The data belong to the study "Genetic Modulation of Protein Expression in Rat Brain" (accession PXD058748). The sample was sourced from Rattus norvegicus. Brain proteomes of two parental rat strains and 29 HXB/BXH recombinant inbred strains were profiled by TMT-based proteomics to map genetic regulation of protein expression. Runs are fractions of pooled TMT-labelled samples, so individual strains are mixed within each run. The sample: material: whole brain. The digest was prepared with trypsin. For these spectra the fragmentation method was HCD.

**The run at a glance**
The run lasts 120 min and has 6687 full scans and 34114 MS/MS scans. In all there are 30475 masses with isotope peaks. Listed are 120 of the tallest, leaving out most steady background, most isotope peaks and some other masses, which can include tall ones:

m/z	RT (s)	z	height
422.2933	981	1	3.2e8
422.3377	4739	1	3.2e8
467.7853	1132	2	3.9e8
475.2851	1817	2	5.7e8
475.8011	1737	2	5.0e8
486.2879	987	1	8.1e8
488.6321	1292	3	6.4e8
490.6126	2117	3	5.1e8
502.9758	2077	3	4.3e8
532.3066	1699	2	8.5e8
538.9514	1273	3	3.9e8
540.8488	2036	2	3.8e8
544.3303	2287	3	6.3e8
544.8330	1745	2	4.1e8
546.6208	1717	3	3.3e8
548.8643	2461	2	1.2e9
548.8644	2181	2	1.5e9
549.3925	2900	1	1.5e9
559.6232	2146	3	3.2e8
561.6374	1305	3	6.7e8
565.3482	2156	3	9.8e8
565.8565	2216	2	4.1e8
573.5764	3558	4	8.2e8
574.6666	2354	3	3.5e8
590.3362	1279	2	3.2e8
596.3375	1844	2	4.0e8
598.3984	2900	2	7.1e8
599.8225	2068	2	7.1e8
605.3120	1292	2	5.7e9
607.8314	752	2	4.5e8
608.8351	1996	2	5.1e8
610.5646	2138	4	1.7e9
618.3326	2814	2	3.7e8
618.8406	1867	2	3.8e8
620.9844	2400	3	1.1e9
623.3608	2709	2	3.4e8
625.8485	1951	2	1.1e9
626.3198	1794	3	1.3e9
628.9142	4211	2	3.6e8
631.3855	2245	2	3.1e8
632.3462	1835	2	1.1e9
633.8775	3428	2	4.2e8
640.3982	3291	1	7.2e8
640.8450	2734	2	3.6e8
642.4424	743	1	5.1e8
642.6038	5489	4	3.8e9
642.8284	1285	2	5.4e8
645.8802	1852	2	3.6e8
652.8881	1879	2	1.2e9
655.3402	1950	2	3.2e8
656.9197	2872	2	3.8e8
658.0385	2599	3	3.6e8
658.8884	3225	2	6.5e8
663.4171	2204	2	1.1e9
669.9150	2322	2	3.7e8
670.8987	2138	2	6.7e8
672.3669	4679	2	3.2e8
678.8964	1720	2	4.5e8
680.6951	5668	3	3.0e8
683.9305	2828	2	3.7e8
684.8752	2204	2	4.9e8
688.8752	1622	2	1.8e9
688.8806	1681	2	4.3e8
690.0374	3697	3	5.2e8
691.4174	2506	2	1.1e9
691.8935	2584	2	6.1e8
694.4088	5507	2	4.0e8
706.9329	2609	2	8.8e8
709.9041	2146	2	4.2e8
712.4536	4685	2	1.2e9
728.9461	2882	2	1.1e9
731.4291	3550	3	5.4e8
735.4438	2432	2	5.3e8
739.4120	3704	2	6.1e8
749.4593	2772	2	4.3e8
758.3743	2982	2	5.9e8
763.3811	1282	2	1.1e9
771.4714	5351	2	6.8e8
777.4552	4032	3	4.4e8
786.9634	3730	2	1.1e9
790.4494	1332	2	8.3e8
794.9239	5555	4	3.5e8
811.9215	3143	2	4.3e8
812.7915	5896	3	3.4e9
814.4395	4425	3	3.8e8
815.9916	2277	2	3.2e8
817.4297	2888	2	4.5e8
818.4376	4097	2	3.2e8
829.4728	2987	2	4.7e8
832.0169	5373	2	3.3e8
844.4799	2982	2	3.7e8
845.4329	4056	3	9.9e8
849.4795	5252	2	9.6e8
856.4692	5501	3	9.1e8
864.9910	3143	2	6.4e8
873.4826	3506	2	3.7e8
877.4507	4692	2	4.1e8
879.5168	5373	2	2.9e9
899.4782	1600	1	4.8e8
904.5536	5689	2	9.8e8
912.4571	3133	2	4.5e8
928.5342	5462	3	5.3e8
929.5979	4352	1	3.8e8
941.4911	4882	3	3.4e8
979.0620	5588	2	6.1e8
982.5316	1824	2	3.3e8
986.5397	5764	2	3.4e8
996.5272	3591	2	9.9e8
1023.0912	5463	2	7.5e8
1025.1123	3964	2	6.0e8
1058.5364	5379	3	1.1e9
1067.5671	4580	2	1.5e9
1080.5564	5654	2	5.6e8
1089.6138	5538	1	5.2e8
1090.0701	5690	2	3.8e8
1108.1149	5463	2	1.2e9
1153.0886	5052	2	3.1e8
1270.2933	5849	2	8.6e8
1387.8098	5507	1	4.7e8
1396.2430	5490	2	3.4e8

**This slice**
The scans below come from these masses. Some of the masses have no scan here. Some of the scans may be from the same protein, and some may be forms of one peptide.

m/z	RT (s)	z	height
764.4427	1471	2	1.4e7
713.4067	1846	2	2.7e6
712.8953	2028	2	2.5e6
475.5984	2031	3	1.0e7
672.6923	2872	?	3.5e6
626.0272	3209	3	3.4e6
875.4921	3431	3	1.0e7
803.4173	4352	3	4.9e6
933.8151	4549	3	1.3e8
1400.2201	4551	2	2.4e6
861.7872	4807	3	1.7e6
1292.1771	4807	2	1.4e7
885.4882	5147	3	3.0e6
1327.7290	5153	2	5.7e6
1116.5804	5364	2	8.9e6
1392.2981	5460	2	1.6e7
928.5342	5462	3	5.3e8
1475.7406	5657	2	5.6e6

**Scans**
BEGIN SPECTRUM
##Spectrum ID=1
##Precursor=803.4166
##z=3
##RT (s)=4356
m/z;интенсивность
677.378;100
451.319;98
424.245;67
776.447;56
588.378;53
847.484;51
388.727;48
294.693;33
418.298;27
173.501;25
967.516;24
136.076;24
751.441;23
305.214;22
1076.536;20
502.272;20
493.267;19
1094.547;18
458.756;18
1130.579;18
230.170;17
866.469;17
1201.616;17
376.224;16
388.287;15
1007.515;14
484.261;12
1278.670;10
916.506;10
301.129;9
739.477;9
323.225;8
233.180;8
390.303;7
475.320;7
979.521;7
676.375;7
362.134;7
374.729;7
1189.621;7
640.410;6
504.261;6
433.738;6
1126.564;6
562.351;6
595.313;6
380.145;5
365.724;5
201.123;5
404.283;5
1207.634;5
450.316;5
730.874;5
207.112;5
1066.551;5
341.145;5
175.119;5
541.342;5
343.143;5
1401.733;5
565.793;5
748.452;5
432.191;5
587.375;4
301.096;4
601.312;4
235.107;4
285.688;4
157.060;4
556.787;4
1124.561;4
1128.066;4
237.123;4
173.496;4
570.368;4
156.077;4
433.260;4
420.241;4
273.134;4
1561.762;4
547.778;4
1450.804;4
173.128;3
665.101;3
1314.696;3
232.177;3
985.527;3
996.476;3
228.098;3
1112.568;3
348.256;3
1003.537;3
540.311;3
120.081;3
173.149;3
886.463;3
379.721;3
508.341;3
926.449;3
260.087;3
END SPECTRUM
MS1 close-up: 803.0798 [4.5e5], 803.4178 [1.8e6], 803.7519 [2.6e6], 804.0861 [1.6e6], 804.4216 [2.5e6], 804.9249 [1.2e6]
Fragment matches: 451.319 (y1) | 588.378 (y2) | 294.693 (y2 2+) | 751.441 (y3) | 376.224 (y3 2+) | 866.469 (y4) | 433.738 (y4 2+) | 967.516 (y5) | 484.261 (y5 2+) | 1130.579 (y6) | 565.793 (y6 2+) | 1201.616 (y7) | 601.312 (y7 2+) | 1314.696 (y8) | 1401.733 (y9) | 1561.762 (y10) | 418.298 (b1) | 475.320 (b2) | 562.351 (b3) | 677.378 (b4) | 776.447 (b5) | 847.484 (b6) | 1007.515 (b7) | 1094.547 (b8) | 1207.634 (b9) | 1278.670 (b10) | 570.368 (y2-H2O) | 1112.568 (y6-H2O) | 556.787 (y6-H2O 2+) | 1076.536 (b8-H2O) | 1189.621 (b9-H2O) | 390.303 (a1) | 748.452 (a5) | 979.521 (a7) | 1066.551 (a8) | 173.128 (int(SL-CO)) | 201.123 (int(SL)) | 207.112 (int(AY-CO)) | 235.107 (int(AY)) | 260.087 (int(GSD)) | 273.134 (int(YH-CO)) | 301.129 (int(YH)) | 362.134 (int(YTD-H2O)) | 380.145 (int(YTD)) | 432.191 (int(AC[+57.0215]SL)) | 136.076 (imm(Y)) | 305.214 (intact tag)
Call: [+304.2071]-LGSDVAC[+57.0215]SLAYTDYHK[+304.2071]
Confidence in the match: very strong, 99%
From: 2-hydroxyacyl-CoA lyase 2 (Ilvbl, A6K931)

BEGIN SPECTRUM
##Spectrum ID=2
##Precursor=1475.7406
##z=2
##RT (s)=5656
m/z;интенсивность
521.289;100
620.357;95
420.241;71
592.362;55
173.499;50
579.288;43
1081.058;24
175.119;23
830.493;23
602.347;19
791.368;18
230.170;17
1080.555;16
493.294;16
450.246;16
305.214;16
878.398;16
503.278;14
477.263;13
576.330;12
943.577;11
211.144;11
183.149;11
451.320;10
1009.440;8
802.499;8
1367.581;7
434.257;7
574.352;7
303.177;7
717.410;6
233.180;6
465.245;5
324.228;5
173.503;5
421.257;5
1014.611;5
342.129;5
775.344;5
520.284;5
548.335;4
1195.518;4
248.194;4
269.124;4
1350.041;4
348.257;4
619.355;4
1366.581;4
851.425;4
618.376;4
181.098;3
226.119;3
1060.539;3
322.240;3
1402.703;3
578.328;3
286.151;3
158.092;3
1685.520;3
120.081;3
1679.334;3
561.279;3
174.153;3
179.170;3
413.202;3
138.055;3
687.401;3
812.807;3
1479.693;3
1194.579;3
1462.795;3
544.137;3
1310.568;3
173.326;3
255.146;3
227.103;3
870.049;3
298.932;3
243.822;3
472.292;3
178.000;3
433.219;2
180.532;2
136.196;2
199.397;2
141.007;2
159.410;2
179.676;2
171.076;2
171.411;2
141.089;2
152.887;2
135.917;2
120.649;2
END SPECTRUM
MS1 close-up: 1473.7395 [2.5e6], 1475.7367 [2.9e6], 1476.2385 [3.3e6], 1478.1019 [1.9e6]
Fragment matches: 175.119 (y1) | 303.177 (y2) | 450.246 (y3) | 579.288 (y4) | 791.368 (y6) | 878.398 (y7) | 1009.440 (y8) | 1195.518 (y9) | 1366.581 (y11) | 420.241 (b1) | 521.289 (b2) | 620.357 (b3) | 717.410 (b4) | 830.493 (b5) | 943.577 (b6) | 1014.611 (b7) | 158.092 (y1-NH3) | 286.151 (y2-NH3) | 433.219 (y3-NH3) | 561.279 (y4-H2O) | 503.278 (b2-H2O) | 602.347 (b3-H2O) | 493.294 (a2) | 592.362 (a3) | 802.499 (a5) | 183.149 (int(PL-CO)) | 211.144 (int(PL)) | 324.228 (int(PLL)) | 342.129 (int(PDE)) | 120.081 (imm(F)) | 305.214 (intact tag)
Call: [+304.2071]-DTVPLLAGGASGQLGNWMSPDEFQR
Confidence in the match: very strong, 99%
From: Phosphoenolpyruvate carboxykinase [GTP], mitochondrial (Pck2, F1LQJ7)

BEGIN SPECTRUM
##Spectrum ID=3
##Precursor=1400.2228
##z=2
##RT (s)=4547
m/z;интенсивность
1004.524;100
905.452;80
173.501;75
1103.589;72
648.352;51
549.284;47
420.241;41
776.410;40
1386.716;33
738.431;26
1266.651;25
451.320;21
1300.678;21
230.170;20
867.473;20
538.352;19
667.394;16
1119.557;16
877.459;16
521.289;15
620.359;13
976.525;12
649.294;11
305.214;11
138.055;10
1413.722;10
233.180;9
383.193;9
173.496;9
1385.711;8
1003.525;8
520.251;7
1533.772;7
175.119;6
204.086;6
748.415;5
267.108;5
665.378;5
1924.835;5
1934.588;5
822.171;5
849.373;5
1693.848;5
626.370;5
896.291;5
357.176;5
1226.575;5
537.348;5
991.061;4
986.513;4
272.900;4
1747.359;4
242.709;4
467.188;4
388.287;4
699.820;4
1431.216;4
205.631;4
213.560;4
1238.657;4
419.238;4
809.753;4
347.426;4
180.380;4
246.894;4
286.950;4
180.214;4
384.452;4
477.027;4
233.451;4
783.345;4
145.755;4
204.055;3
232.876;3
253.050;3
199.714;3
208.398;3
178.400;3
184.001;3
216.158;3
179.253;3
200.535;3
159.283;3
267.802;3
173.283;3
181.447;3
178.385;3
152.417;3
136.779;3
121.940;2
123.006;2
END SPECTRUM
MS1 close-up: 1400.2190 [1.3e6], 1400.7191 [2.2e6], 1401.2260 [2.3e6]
Fragment matches: 451.320 (y1) | 538.352 (y2) | 667.394 (y3) | 738.431 (y4) | 867.473 (y5) | 1119.557 (y7) | 1386.716 (y10) | 1533.772 (y11) | 420.241 (b1) | 549.284 (b2) | 648.352 (b3) | 776.410 (b4) | 905.452 (b5) | 1004.524 (b6) | 1103.589 (b7) | 1266.651 (b8) | 1413.722 (b9) | 986.513 (b6-H2O) | 521.289 (a2) | 620.359 (a3) | 748.415 (a4) | 877.459 (a5) | 976.525 (a6) | 1238.657 (a8) | 267.108 (int(HE)) | 357.176 (int(EVQ)) | 383.193 (int(PAVD)) | 467.188 (int(HEAE)) | 520.251 (int(PAVDH)) | 649.294 (int(PAVDHE)) | 305.214 (intact tag)
Call: [+304.2071]-DEVQEVVYFPAVDHEAESK[+304.2071]
Confidence in the match: very strong, 99%
From: Secernin-1 (Scrn1, Q6AY84)

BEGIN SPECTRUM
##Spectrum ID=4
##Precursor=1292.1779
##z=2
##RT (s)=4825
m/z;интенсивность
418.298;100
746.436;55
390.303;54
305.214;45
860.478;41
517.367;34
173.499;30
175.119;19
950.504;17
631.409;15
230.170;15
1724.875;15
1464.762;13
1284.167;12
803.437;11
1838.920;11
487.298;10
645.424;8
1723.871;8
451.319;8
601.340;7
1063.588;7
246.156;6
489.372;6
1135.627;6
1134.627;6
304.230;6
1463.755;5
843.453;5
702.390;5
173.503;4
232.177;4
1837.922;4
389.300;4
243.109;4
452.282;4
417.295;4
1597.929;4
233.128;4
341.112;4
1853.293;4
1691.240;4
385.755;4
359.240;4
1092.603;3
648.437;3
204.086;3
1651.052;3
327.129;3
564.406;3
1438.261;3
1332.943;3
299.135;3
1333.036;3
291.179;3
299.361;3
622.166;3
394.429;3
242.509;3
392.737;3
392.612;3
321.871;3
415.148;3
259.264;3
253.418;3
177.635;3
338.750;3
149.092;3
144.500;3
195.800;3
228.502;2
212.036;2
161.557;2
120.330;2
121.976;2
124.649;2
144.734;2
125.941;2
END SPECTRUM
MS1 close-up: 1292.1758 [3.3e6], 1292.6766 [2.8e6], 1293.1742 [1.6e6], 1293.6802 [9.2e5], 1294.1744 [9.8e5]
Fragment matches: 175.119 (y1) | 246.156 (y2) | 359.240 (y3) | 487.298 (y5) | 601.340 (y6) | 702.390 (y7) | 803.437 (y8) | 950.504 (y9) | 1063.588 (y10) | 1134.627 (y11) | 1463.755 (y15) | 1723.871 (y17) | 1837.922 (y18) | 418.298 (b1) | 517.367 (b2) | 631.409 (b3) | 746.436 (b4) | 860.478 (b5) | 843.453 (b5-NH3) | 390.303 (a1) | 489.372 (a2) | 243.109 (int(NGA)) | 327.129 (int(DNP)) | 305.214 (intact tag) | 1135.627 (y11 13C) | 1724.875 (y17 13C)
Call: [+304.2071]-IVNDNPYGNGTAIFTTNGAIAR
Confidence in the match: very strong, 99%
From: Methylmalonate-semialdehyde/malonate-semialdehyde dehydrogenase [acylating], mitochondrial (Aldh6a1, Q02253)

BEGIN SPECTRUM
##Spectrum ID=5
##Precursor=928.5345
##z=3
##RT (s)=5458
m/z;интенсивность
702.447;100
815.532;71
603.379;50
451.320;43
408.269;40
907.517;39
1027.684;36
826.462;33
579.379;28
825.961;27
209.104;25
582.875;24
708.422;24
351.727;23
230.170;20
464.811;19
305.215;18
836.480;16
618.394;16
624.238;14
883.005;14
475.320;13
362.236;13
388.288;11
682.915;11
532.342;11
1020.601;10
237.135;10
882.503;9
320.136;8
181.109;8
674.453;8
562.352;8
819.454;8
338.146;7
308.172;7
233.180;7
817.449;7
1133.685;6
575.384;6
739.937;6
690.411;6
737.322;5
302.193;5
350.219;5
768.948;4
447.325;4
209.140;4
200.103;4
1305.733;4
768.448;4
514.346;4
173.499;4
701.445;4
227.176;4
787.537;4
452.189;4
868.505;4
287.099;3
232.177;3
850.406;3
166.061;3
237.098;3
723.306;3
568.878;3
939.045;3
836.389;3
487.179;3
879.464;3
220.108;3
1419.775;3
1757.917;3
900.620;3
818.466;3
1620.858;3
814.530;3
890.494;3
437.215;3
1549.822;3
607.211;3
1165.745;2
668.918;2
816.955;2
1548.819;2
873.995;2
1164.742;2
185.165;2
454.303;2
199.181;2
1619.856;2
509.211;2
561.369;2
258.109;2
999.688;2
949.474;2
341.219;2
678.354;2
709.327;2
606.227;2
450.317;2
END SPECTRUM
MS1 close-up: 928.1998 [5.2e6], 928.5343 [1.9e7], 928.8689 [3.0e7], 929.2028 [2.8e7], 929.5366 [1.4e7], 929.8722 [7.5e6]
Fragment matches: 451.320 (y1) | 579.379 (y2) | 708.422 (y3) | 836.480 (y4) | 907.517 (y5) | 1020.601 (y6) | 1133.685 (y7) | 1305.733 (y9) | 1419.775 (y10) | 1548.819 (y11) | 1619.856 (y12) | 362.236 (b1) | 475.320 (b2) | 532.342 (b3) | 603.379 (b4) | 702.447 (b5) | 815.532 (b6) | 1027.684 (b8) | 1164.742 (b9) | 582.875 (b9 2+) | 618.394 (b10 2+) | 682.915 (b11 2+) | 739.937 (b12 2+) | 768.448 (b13 2+) | 825.961 (b14 2+) | 882.503 (b15 2+) | 939.045 (b16 2+) | 561.369 (y2-H2O) | 562.352 (y2-NH3) | 690.411 (y3-H2O) | 818.466 (y4-H2O) | 819.454 (y4-NH3) | 890.494 (y5-NH3) | 816.955 (b14-H2O 2+) | 817.449 (b14-NH3 2+) | 873.995 (b15-NH3 2+) | 447.325 (a2) | 575.384 (a4) | 674.453 (a5) | 787.537 (a6) | 999.688 (a8) | 181.109 (int(HA-CO)) | 199.181 (int(IL-CO)) | 200.103 (int(AQ)) | 209.104 (int(HA)) | 209.140 (int(VH-CO)) | 227.176 (int(IL)) | 237.135 (int(VH)) | 258.109 (int(QE)) | 287.099 (int(NGD)) | 308.172 (int(VHA)) | 320.136 (int(HAE-H2O)) | 338.146 (int(HAE)) | 341.219 (int(LGAV)) | 350.219 (int(LVH)) | 437.215 (int(VHAE)) | 452.189 (int(HAEN)) | 305.215 (intact tag) | 768.948 (b13 2+ 13C) | 826.462 (b14 2+ 13C) | 883.005 (b15 2+ 13C) | 1165.745 (b9 13C) | 1549.822 (y11 13C) | 1620.858 (y12 13C)
Call: [+304.2071]-GLGAVILVHAENGDLIAQEQK[+304.2071]
Confidence in the match: very strong, 99%
From: Dihydropyrimidinase-related protein 1 (Crmp1, Q62950)

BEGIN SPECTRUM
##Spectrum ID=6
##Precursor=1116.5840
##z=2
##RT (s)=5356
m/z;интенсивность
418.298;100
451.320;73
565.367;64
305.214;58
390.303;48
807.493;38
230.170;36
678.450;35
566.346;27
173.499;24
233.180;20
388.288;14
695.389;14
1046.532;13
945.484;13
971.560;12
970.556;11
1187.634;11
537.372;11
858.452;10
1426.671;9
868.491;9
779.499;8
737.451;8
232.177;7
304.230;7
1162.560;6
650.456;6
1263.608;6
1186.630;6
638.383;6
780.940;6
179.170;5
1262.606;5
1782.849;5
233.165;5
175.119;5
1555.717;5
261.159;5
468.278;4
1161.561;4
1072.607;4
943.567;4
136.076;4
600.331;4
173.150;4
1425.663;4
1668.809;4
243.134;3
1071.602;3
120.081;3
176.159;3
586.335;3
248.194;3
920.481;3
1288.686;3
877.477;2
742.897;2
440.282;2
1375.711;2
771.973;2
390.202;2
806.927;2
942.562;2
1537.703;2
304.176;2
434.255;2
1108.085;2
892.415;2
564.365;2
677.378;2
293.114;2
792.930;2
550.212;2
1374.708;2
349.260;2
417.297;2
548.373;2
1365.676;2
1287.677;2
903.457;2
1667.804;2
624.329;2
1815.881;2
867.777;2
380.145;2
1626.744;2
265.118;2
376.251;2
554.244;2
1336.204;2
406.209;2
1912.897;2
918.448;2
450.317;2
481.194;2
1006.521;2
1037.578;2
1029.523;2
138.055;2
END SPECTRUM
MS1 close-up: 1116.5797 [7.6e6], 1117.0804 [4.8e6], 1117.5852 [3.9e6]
Fragment matches: 451.320 (y1) | 566.346 (y2) | 695.389 (y3) | 858.452 (y4) | 945.484 (y5) | 1046.532 (y6) | 1161.561 (y7) | 1262.606 (y8) | 1425.663 (y9) | 1667.804 (y11) | 418.298 (b1) | 565.367 (b2) | 678.450 (b3) | 807.493 (b4) | 970.556 (b5) | 1071.602 (b6) | 1186.630 (b7) | 1287.677 (b8) | 1374.708 (b9) | 677.378 (y3-H2O) | 390.303 (a1) | 537.372 (a2) | 650.456 (a3) | 779.499 (a4) | 942.562 (a5) | 233.165 (int(FL-CO)) | 243.134 (int(LE)) | 261.159 (int(FL)) | 265.118 (int(YT)) | 293.114 (int(EY)) | 380.145 (int(YTD)) | 390.202 (int(FLE)) | 481.194 (int(YTDT)) | 120.081 (imm(F)) | 136.076 (imm(Y)) | 305.214 (intact tag) | 971.560 (b5 13C) | 1072.607 (b6 13C) | 1162.560 (y7 13C) | 1263.608 (y8 13C) | 1288.686 (b8 13C) | 1375.711 (b9 13C) | 1668.809 (y11 13C)
Call: [+304.2071]-LFLEYTDTSYEDK[+304.2071]
Confidence in the match: very strong, 99%
From: Glutathione S-transferase Mu 2 (Gstm2, P08010)

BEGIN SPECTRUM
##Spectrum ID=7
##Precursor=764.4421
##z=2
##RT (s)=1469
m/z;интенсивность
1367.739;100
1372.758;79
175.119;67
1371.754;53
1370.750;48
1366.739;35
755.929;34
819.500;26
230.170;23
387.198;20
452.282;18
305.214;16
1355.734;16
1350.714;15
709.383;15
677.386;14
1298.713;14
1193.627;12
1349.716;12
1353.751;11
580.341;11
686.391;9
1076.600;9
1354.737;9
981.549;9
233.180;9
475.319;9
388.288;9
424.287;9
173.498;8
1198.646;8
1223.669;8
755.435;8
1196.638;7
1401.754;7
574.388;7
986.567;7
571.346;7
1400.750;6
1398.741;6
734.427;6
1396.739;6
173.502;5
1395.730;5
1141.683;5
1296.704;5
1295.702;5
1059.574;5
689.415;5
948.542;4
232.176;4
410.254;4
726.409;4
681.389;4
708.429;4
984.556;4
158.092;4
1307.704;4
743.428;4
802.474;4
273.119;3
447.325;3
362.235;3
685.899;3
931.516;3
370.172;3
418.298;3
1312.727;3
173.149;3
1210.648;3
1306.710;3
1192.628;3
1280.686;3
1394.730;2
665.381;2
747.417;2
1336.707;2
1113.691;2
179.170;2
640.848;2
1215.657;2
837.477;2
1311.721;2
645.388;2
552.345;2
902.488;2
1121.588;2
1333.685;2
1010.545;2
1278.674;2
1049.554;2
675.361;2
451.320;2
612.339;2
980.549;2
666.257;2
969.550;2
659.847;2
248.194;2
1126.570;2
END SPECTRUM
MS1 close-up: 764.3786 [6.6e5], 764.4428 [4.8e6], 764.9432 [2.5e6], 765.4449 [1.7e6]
Fragment matches: 175.119 (y1) | 387.198 (y3) | 819.500 (y4) | 410.254 (y4 2+) | 948.542 (y5) | 1076.600 (y6) | 452.282 (b1) | 580.341 (b2) | 709.383 (b3) | 1141.683 (b4) | 571.346 (b4 2+) | 677.386 (b6 2+) | 158.092 (y1-NH3) | 273.119 (y2-NH3) | 370.172 (y3-NH3) | 802.474 (y4-NH3) | 931.516 (y5-NH3) | 1059.574 (y6-NH3) | 424.287 (a1) | 552.345 (a2) | 681.389 (a3) | 1113.691 (a4) | 755.435 (p-H2O 2+) | 755.929 (p-NH3 2+) | 645.388 (int(K[+304.2071]PD)) | 305.214 (intact tag)
Call: [+304.2071]-FQEK[+304.2071]PDR
Confidence in the match: strong, 95%
From: Secernin-1 (Scrn1, Q6AY84)

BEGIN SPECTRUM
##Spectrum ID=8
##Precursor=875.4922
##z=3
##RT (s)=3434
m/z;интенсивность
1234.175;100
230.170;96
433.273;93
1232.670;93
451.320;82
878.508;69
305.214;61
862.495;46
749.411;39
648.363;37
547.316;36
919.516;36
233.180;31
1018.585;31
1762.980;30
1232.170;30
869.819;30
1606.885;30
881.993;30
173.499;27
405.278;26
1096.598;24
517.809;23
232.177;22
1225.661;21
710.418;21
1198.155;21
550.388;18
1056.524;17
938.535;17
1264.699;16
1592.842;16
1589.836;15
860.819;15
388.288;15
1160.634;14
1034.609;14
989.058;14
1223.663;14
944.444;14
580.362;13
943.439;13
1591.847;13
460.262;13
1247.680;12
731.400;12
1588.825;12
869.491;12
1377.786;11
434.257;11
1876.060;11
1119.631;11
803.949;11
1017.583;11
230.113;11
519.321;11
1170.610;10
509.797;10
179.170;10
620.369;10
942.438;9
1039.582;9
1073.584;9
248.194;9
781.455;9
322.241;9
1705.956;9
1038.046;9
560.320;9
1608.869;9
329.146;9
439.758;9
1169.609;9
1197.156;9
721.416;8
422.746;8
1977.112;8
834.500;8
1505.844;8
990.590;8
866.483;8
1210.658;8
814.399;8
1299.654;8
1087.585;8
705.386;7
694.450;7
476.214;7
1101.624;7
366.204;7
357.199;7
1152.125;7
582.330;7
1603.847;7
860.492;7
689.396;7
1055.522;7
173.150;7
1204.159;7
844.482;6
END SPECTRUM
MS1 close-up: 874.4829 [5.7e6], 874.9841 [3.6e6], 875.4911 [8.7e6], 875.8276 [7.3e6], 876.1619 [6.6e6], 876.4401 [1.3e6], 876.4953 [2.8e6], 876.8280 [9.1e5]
Fragment matches: 451.320 (y1) | 550.388 (y2) | 710.418 (y3) | 781.455 (y4) | 878.508 (y5) | 439.758 (y5 2+) | 1034.609 (y6) | 517.809 (y6 2+) | 582.330 (y7 2+) | 1264.699 (y8) | 1377.786 (y9) | 689.396 (y9 2+) | 1505.844 (y10) | 1606.885 (y11) | 803.949 (y11 2+) | 1705.956 (y12) | 1762.980 (y13) | 881.993 (y13 2+) | 1876.060 (y14) | 938.535 (y14 2+) | 1977.112 (y15) | 989.058 (y15 2+) | 1039.582 (y16 2+) | 1096.598 (y17 2+) | 433.273 (b1) | 547.316 (b2) | 648.363 (b3) | 749.411 (b4) | 862.495 (b5) | 919.516 (b6) | 1018.585 (b7) | 1119.631 (b8) | 1247.680 (b9) | 1038.046 (b16 2+) | 1087.585 (b17 2+) | 1017.583 (y6-NH3) | 731.400 (b4-H2O) | 844.482 (b5-H2O) | 1101.624 (b8-H2O) | 405.278 (a1) | 519.321 (a2) | 620.369 (a3) | 721.416 (a4) | 834.500 (a5) | 990.590 (a7) | 869.491 (p-H2O 3+) | 869.819 (p-NH3 3+) | 230.113 (int(TQ)) | 305.214 (intact tag)
Call: [+304.2071]-QNTTLGVTQLTERPAC[+57.0215]VK[+304.2071]
Confidence in the match: very strong, 99%
From: Phosphatidylinositol 4-kinase alpha (Pi4ka, O08662)

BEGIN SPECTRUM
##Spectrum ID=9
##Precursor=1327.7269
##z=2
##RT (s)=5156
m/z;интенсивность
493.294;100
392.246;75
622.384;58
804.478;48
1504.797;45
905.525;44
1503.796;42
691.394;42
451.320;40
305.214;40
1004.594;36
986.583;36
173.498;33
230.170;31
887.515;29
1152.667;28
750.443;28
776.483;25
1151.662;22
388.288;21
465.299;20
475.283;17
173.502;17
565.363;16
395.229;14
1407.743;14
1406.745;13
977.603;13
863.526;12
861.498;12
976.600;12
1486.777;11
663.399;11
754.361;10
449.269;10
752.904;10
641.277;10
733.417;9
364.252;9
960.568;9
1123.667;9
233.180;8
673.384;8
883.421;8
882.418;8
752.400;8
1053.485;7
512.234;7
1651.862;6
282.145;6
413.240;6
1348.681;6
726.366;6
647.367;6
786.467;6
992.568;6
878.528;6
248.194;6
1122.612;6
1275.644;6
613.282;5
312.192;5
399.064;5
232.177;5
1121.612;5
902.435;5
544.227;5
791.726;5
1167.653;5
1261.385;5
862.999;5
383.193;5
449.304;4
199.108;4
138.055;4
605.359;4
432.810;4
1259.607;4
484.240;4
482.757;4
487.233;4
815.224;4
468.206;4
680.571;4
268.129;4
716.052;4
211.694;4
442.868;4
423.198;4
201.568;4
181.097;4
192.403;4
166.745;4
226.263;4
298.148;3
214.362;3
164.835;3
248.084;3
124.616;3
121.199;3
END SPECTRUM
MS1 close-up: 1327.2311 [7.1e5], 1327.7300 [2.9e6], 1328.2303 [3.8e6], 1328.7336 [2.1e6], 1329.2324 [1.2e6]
Fragment matches: 451.320 (y1) | 565.363 (y2) | 622.384 (y3) | 750.443 (y4) | 863.526 (y5) | 992.568 (y6) | 1121.612 (y7) | 1406.745 (y10) | 1503.796 (y11) | 752.400 (y11 2+) | 392.246 (b1) | 493.294 (b2) | 691.394 (b4) | 804.478 (b5) | 905.525 (b6) | 1004.594 (b7) | 1151.662 (b8) | 605.359 (y3-NH3) | 733.417 (y4-NH3) | 1486.777 (y11-NH3) | 475.283 (b2-H2O) | 673.384 (b4-H2O) | 786.467 (b5-H2O) | 887.515 (b6-H2O) | 986.583 (b7-H2O) | 364.252 (a1) | 465.299 (a2) | 663.399 (a4) | 776.483 (a5) | 976.600 (a7) | 1123.667 (a8) | 181.097 (int(TP-H2O)) | 199.108 (int(TP)) | 282.145 (int(PPS)) | 312.192 (int(PTL)) | 383.193 (int(PPST)) | 413.240 (int(TPTL)) | 512.234 (int(PPSTE)) | 544.227 (int(PSTEE)) | 641.277 (int(PPSTEE)) | 305.214 (intact tag) | 752.904 (y11 2+ 13C) | 977.603 (a7 13C) | 1122.612 (y7 13C) | 1152.667 (b8 13C) | 1407.743 (y10 13C) | 1504.797 (y11 13C)
Call: [+304.2071]-STPTLTVFPPSTEELQGNK[+304.2071]
Confidence in the match: very strong, 99%
From: Ig lambda-2 chain C region (P20767)

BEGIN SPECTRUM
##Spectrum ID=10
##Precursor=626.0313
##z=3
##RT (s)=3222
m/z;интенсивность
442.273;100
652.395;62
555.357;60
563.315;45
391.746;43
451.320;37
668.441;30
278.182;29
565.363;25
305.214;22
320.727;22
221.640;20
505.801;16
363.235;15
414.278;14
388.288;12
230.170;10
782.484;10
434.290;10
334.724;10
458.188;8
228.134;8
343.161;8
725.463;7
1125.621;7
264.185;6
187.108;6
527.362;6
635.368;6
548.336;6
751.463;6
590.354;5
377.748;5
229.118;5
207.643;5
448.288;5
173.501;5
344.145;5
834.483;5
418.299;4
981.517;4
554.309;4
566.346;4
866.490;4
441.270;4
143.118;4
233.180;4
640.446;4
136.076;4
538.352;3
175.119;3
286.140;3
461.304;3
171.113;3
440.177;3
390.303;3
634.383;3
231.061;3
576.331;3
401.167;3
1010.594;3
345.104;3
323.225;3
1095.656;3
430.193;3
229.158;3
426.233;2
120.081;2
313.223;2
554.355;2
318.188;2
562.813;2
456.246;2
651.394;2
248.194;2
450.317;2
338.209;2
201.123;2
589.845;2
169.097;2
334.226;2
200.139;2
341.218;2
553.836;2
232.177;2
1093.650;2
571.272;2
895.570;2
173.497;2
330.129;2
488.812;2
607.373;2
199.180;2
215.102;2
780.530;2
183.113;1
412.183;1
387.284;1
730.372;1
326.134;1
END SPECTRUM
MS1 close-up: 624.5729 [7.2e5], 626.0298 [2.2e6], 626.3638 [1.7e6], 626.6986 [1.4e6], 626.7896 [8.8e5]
Fragment matches: 451.320 (y1) | 565.363 (y2) | 652.395 (y3) | 751.463 (y4) | 866.490 (y5) | 981.517 (y6) | 442.273 (b1) | 221.640 (b1 2+) | 555.357 (b2) | 278.182 (b2 2+) | 668.441 (b3) | 334.724 (b3 2+) | 725.463 (b4) | 363.235 (b4 2+) | 782.484 (b5) | 391.746 (b5 2+) | 895.570 (b6) | 448.288 (b6 2+) | 1010.594 (b7) | 505.801 (b7 2+) | 1125.621 (b8) | 563.315 (b8 2+) | 434.290 (y1-NH3) | 548.336 (y2-NH3) | 634.383 (y3-H2O) | 635.368 (y3-NH3) | 318.188 (y3-NH3 2+) | 554.309 (b8-H2O 2+) | 414.278 (a1) | 527.362 (a2) | 640.446 (a3) | 143.118 (int(IG-CO)) | 169.097 (int(VS-H2O)) | 171.113 (int(IG)) | 187.108 (int(VS)) | 201.123 (int(LD-CO)) | 215.102 (int(DV)) | 228.134 (int(IGG)) | 229.118 (int(LD)) | 231.061 (int(DD)) | 286.140 (int(GLD)) | 330.129 (int(DDV)) | 341.218 (int(LIGG)) | 343.161 (int(GGLD)) | 344.145 (int(LDD)) | 401.167 (int(GLDD)) | 305.214 (intact tag)
Call: [+304.2071]-HLIGGLDDVSNK[+304.2071]
Confidence in the match: very strong, 99%
From: cGMP-dependent protein kinase (Prkg1, A0A8I6A9E8)

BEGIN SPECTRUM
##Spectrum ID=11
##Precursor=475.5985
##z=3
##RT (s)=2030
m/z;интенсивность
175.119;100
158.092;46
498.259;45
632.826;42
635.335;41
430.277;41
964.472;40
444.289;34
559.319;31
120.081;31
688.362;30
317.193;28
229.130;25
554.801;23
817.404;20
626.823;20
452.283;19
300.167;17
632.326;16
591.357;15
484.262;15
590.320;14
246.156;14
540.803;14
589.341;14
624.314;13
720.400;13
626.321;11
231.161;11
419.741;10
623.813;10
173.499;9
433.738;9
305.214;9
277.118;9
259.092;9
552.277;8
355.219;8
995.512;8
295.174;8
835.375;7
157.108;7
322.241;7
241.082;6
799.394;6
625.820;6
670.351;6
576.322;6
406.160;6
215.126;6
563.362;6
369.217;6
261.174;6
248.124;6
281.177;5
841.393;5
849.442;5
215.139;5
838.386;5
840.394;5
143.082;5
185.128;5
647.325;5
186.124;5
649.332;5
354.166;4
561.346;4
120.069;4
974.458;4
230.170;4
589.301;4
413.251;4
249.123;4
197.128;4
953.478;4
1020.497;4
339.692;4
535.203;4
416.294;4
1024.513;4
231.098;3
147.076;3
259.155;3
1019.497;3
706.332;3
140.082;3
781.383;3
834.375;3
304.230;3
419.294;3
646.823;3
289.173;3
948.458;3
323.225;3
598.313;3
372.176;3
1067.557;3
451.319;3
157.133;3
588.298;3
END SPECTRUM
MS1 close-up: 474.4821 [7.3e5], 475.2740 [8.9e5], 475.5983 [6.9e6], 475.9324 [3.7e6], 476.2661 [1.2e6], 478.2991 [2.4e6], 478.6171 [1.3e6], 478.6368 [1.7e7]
Fragment matches: 175.119 (y1) | 246.156 (y2) | 317.193 (y3) | 430.277 (y4) | 559.319 (y5) | 688.362 (y6) | 817.404 (y7) | 964.472 (y8) | 231.161 (b1 2+) | 369.217 (b3 2+) | 433.738 (b4 2+) | 995.512 (b5) | 498.259 (b5 2+) | 554.801 (b6 2+) | 590.320 (b7 2+) | 157.108 (y1-H2O) | 158.092 (y1-NH3) | 229.130 (y2-NH3) | 300.167 (y3-NH3) | 413.251 (y4-NH3) | 670.351 (y6-H2O) | 799.394 (y7-H2O) | 591.357 (b2-NH3) | 720.400 (b3-NH3) | 849.442 (b4-NH3) | 143.082 (int(AA)) | 157.133 (int(LA-CO)) | 185.128 (int(LA)) | 231.098 (int(EE-CO)) | 241.082 (int(EE-H2O)) | 249.123 (int(FE-CO)) | 259.092 (int(EE)) | 277.118 (int(FE)) | 354.166 (int(EEL-H2O)) | 372.176 (int(EEL)) | 406.160 (int(FEE)) | 535.203 (int(FEEE)) | 120.081 (imm(F)) | 305.214 (intact tag)
Call: [+304.2071]-RFEEELAAR
Confidence in the match: very strong, 99%
From: Nucleobindin-1 (Nucb1, Q63083)

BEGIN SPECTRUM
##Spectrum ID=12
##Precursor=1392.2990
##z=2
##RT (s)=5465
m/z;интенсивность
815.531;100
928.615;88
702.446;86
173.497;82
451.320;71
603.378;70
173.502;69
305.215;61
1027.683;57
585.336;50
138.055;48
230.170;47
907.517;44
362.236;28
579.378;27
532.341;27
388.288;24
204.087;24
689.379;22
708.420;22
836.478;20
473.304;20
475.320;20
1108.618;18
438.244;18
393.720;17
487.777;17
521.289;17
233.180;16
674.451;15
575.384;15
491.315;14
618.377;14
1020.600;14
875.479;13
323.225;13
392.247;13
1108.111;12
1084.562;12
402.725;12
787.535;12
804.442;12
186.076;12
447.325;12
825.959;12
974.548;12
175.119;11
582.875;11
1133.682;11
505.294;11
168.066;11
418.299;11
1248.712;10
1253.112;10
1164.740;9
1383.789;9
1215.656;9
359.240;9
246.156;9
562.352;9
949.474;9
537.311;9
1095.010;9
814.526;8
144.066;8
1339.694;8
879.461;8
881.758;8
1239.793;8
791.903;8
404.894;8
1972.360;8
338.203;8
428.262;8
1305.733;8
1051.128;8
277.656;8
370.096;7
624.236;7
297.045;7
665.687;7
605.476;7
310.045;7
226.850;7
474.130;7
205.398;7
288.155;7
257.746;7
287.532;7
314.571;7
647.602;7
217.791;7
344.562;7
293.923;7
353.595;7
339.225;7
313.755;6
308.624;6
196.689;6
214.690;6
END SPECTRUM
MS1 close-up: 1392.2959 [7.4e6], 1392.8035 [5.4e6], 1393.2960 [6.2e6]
Same neutral mass as scan 5, at another charge and at about the same time. The peaks in common include scan 5's y1, y2, y3, y4, y5, y6, y7 and y9.
Fragment matches: 451.320 (y1) | 579.378 (y2) | 708.420 (y3) | 836.478 (y4) | 907.517 (y5) | 1020.600 (y6) | 1133.682 (y7) | 1248.712 (y8) | 1305.733 (y9) | 362.236 (b1) | 475.320 (b2) | 532.341 (b3) | 603.378 (b4) | 702.446 (b5) | 815.531 (b6) | 928.615 (b7) | 1027.683 (b8) | 1164.740 (b9) | 825.959 (b14 2+) | 562.352 (y2-NH3) | 447.325 (a2) | 575.384 (a4) | 674.451 (a5) | 787.535 (a6) | 1383.789 (p-NH3 2+) | 305.215 (intact tag)
Call: [+304.2071]-GLGAVILVHAENGDLIAQEQK[+304.2071]
Confidence in the match: very strong, 99%
From: Dihydropyrimidinase-related protein 1 (Crmp1, Q62950)

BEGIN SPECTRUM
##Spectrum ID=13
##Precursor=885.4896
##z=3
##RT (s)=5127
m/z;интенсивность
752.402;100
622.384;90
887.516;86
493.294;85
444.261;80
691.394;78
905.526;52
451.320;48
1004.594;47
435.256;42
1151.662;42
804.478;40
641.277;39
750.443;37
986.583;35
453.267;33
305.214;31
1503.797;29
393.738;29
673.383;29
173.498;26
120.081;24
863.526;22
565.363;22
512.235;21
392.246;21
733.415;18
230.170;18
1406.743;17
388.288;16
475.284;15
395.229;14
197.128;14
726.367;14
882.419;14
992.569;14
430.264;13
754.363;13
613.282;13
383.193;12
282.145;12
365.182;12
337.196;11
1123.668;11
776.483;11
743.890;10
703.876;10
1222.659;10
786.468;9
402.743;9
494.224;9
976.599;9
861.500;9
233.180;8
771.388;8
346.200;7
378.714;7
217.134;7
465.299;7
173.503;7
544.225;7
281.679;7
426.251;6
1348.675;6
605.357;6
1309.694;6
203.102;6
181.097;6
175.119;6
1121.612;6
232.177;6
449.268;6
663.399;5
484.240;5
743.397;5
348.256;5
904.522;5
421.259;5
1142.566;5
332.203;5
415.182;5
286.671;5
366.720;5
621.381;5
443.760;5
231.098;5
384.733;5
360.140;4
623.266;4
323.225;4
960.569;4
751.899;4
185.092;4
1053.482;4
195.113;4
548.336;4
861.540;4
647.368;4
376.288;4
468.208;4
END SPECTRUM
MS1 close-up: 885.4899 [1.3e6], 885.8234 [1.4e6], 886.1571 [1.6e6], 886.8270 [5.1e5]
Same neutral mass as scan 9, in a different charge state and at about the same time. Shared peaks include scan 9's y3, y4, y5, y6, y7, y10, y11 and y11 2+.
Fragment matches: 451.320 (y1) | 565.363 (y2) | 622.384 (y3) | 750.443 (y4) | 863.526 (y5) | 992.569 (y6) | 1121.612 (y7) | 1222.659 (y8) | 1309.694 (y9) | 1406.743 (y10) | 703.876 (y10 2+) | 1503.797 (y11) | 752.402 (y11 2+) | 392.246 (b1) | 493.294 (b2) | 691.394 (b4) | 804.478 (b5) | 905.526 (b6) | 1004.594 (b7) | 1151.662 (b8) | 548.336 (y2-NH3) | 605.357 (y3-NH3) | 733.415 (y4-NH3) | 743.397 (y11-H2O 2+) | 743.890 (y11-NH3 2+) | 475.284 (b2-H2O) | 673.383 (b4-H2O) | 786.468 (b5-H2O) | 887.516 (b6-H2O) | 986.583 (b7-H2O) | 465.299 (a2) | 663.399 (a4) | 776.483 (a5) | 976.599 (a7) | 1123.668 (a8) | 185.092 (int(PS)) | 195.113 (int(PP)) | 203.102 (int(TE-CO)) | 231.098 (int(TE)) | 282.145 (int(PPS)) | 360.140 (int(TEE)) | 383.193 (int(PPST)) | 415.182 (int(PSTE)) | 512.235 (int(PPSTE)) | 544.225 (int(PSTEE)) | 641.277 (int(PPSTEE)) | 120.081 (imm(F)) | 305.214 (intact tag)
Call: [+304.2071]-STPTLTVFPPSTEELQGNK[+304.2071]
Confidence in the match: very strong, 99%
From: Ig lambda-2 chain C region (P20767)

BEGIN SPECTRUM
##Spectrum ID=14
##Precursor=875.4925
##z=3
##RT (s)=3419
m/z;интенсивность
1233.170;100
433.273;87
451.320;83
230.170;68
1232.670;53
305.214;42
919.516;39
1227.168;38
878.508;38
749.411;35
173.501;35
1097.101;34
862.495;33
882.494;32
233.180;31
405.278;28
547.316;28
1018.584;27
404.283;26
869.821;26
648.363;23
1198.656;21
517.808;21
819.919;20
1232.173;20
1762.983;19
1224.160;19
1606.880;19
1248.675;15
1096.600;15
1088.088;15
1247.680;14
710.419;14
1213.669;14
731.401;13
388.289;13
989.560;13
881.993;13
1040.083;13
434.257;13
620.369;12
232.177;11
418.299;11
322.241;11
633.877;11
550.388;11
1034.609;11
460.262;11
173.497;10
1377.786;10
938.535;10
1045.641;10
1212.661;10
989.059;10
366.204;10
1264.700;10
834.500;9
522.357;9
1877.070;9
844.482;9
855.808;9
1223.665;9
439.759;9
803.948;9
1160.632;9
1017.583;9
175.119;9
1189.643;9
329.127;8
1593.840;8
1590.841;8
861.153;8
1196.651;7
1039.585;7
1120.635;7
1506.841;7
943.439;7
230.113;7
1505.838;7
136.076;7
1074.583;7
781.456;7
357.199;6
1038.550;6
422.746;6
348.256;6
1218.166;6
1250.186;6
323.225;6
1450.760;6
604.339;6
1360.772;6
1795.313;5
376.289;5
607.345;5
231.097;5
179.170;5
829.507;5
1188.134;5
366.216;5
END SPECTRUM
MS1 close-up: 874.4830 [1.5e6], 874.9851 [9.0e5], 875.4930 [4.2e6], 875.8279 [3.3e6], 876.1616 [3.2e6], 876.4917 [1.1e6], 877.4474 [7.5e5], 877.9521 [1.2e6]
The same precursor as scan 8 and at about the same time. Shared peaks include that scan's y11, y11 2+, y13, y13 2+, y14 2+, y15 2+, y16 2+ and y17 2+.
Fragment matches: 451.320 (y1) | 550.388 (y2) | 710.419 (y3) | 781.456 (y4) | 878.508 (y5) | 439.759 (y5 2+) | 1034.609 (y6) | 517.808 (y6 2+) | 1264.700 (y8) | 1377.786 (y9) | 1505.838 (y10) | 1606.880 (y11) | 803.948 (y11 2+) | 1762.983 (y13) | 881.993 (y13 2+) | 938.535 (y14 2+) | 989.059 (y15 2+) | 1039.585 (y16 2+) | 1096.600 (y17 2+) | 433.273 (b1) | 547.316 (b2) | 648.363 (b3) | 749.411 (b4) | 862.495 (b5) | 919.516 (b6) | 1018.584 (b7) | 1247.680 (b9) | 1360.772 (b10) | 1017.583 (y6-NH3) | 1088.088 (y17-NH3 2+) | 731.401 (b4-H2O) | 844.482 (b5-H2O) | 405.278 (a1) | 620.369 (a3) | 834.500 (a5) | 869.821 (p-NH3 3+) | 230.113 (int(TQ)) | 231.097 (int(TE)) | 329.127 (int(PAC[+57.0215])) | 305.214 (intact tag) | 989.560 (y15 2+ 13C) | 1040.083 (y16 2+ 13C) | 1097.101 (y17 2+ 13C) | 1248.675 (b9 13C) | 1506.841 (y10 13C)
Call: [+304.2071]-QNTTLGVTQLTERPAC[+57.0215]VK[+304.2071]
Confidence in the match: very strong, 99%
From: Phosphatidylinositol 4-kinase alpha (Pi4ka, O08662)

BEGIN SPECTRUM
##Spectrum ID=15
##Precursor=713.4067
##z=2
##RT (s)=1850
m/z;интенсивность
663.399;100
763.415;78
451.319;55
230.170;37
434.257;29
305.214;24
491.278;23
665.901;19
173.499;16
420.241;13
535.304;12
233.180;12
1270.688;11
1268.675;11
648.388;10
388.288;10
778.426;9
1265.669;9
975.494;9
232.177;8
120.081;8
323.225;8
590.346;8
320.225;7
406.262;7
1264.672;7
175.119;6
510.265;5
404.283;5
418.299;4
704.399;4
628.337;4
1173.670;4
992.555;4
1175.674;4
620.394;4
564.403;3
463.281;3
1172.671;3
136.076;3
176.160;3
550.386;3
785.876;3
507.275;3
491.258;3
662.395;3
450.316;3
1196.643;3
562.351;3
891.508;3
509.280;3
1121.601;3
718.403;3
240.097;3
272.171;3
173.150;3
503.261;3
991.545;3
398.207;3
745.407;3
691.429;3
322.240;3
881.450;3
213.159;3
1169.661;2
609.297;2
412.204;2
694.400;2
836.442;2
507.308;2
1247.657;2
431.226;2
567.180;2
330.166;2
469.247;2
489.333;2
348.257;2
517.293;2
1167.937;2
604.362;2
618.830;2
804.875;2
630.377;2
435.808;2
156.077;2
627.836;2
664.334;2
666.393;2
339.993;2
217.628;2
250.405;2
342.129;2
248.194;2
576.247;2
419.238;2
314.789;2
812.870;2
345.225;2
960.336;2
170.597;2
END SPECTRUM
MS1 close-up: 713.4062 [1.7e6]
Fragment matches: 451.319 (y1) | 663.399 (y3) | 778.426 (y4) | 891.508 (y5) | 992.555 (y6) | 434.257 (b1) | 535.304 (b2) | 648.388 (b3) | 763.415 (b4) | 975.494 (b6) | 517.293 (b2-H2O) | 630.377 (b3-H2O) | 745.407 (b4-H2O) | 406.262 (a1) | 507.308 (a2) | 620.394 (a3) | 704.399 (p-H2O 2+) | 330.166 (int(TLD)) | 305.214 (intact tag)
Call: [+304.2071]-ETLDPDK[+304.2071]
Confidence in the match: strong, 95%
From: Zinc finger protein 346 (Zfp346, A0A0G2K7Z1)

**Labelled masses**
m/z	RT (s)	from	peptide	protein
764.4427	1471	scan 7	[+304.2071]-FQEK[+304.2071]PDR	Scrn1
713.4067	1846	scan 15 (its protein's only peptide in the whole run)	[+304.2071]-ETLDPDK[+304.2071]	Zfp346 (rests on one peptide)
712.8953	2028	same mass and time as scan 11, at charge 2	[+304.2071]-RFEEELAAR	Nucb1
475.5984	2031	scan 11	[+304.2071]-RFEEELAAR	Nucb1
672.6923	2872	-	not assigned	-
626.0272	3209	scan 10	[+304.2071]-HLIGGLDDVSNK[+304.2071]	Prkg1
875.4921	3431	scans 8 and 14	[+304.2071]-QNTTLGVTQLTERPAC[+57.0215]VK[+304.2071]	Pi4ka
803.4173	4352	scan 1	[+304.2071]-LGSDVAC[+57.0215]SLAYTDYHK[+304.2071]	Ilvbl
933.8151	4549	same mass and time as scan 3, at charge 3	[+304.2071]-DEVQEVVYFPAVDHEAESK[+304.2071]	Scrn1
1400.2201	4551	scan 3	[+304.2071]-DEVQEVVYFPAVDHEAESK[+304.2071]	Scrn1
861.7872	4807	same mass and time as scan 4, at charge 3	[+304.2071]-IVNDNPYGNGTAIFTTNGAIAR	Aldh6a1
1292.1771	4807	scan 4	[+304.2071]-IVNDNPYGNGTAIFTTNGAIAR	Aldh6a1
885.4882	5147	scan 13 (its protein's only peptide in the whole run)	[+304.2071]-STPTLTVFPPSTEELQGNK[+304.2071]	Ig lambda-2 chain C region (P20767) (rests on one peptide)
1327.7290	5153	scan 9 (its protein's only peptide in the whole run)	[+304.2071]-STPTLTVFPPSTEELQGNK[+304.2071]	Ig lambda-2 chain C region (P20767) (rests on one peptide)
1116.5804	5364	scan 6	[+304.2071]-LFLEYTDTSYEDK[+304.2071]	Gstm2
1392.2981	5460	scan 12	[+304.2071]-GLGAVILVHAENGDLIAQEQK[+304.2071]	Crmp1
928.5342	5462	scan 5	[+304.2071]-GLGAVILVHAENGDLIAQEQK[+304.2071]	Crmp1
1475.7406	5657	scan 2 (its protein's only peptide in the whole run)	[+304.2071]-DTVPLLAGGASGQLGNWMSPDEFQR	Pck2 (rests on one peptide)

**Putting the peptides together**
- Scans 3 and 7: 2 peptides of Secernin-1 (Scrn1, Q6AY84). These scans cover residues 33-51 and 337-343 of its 414 residues.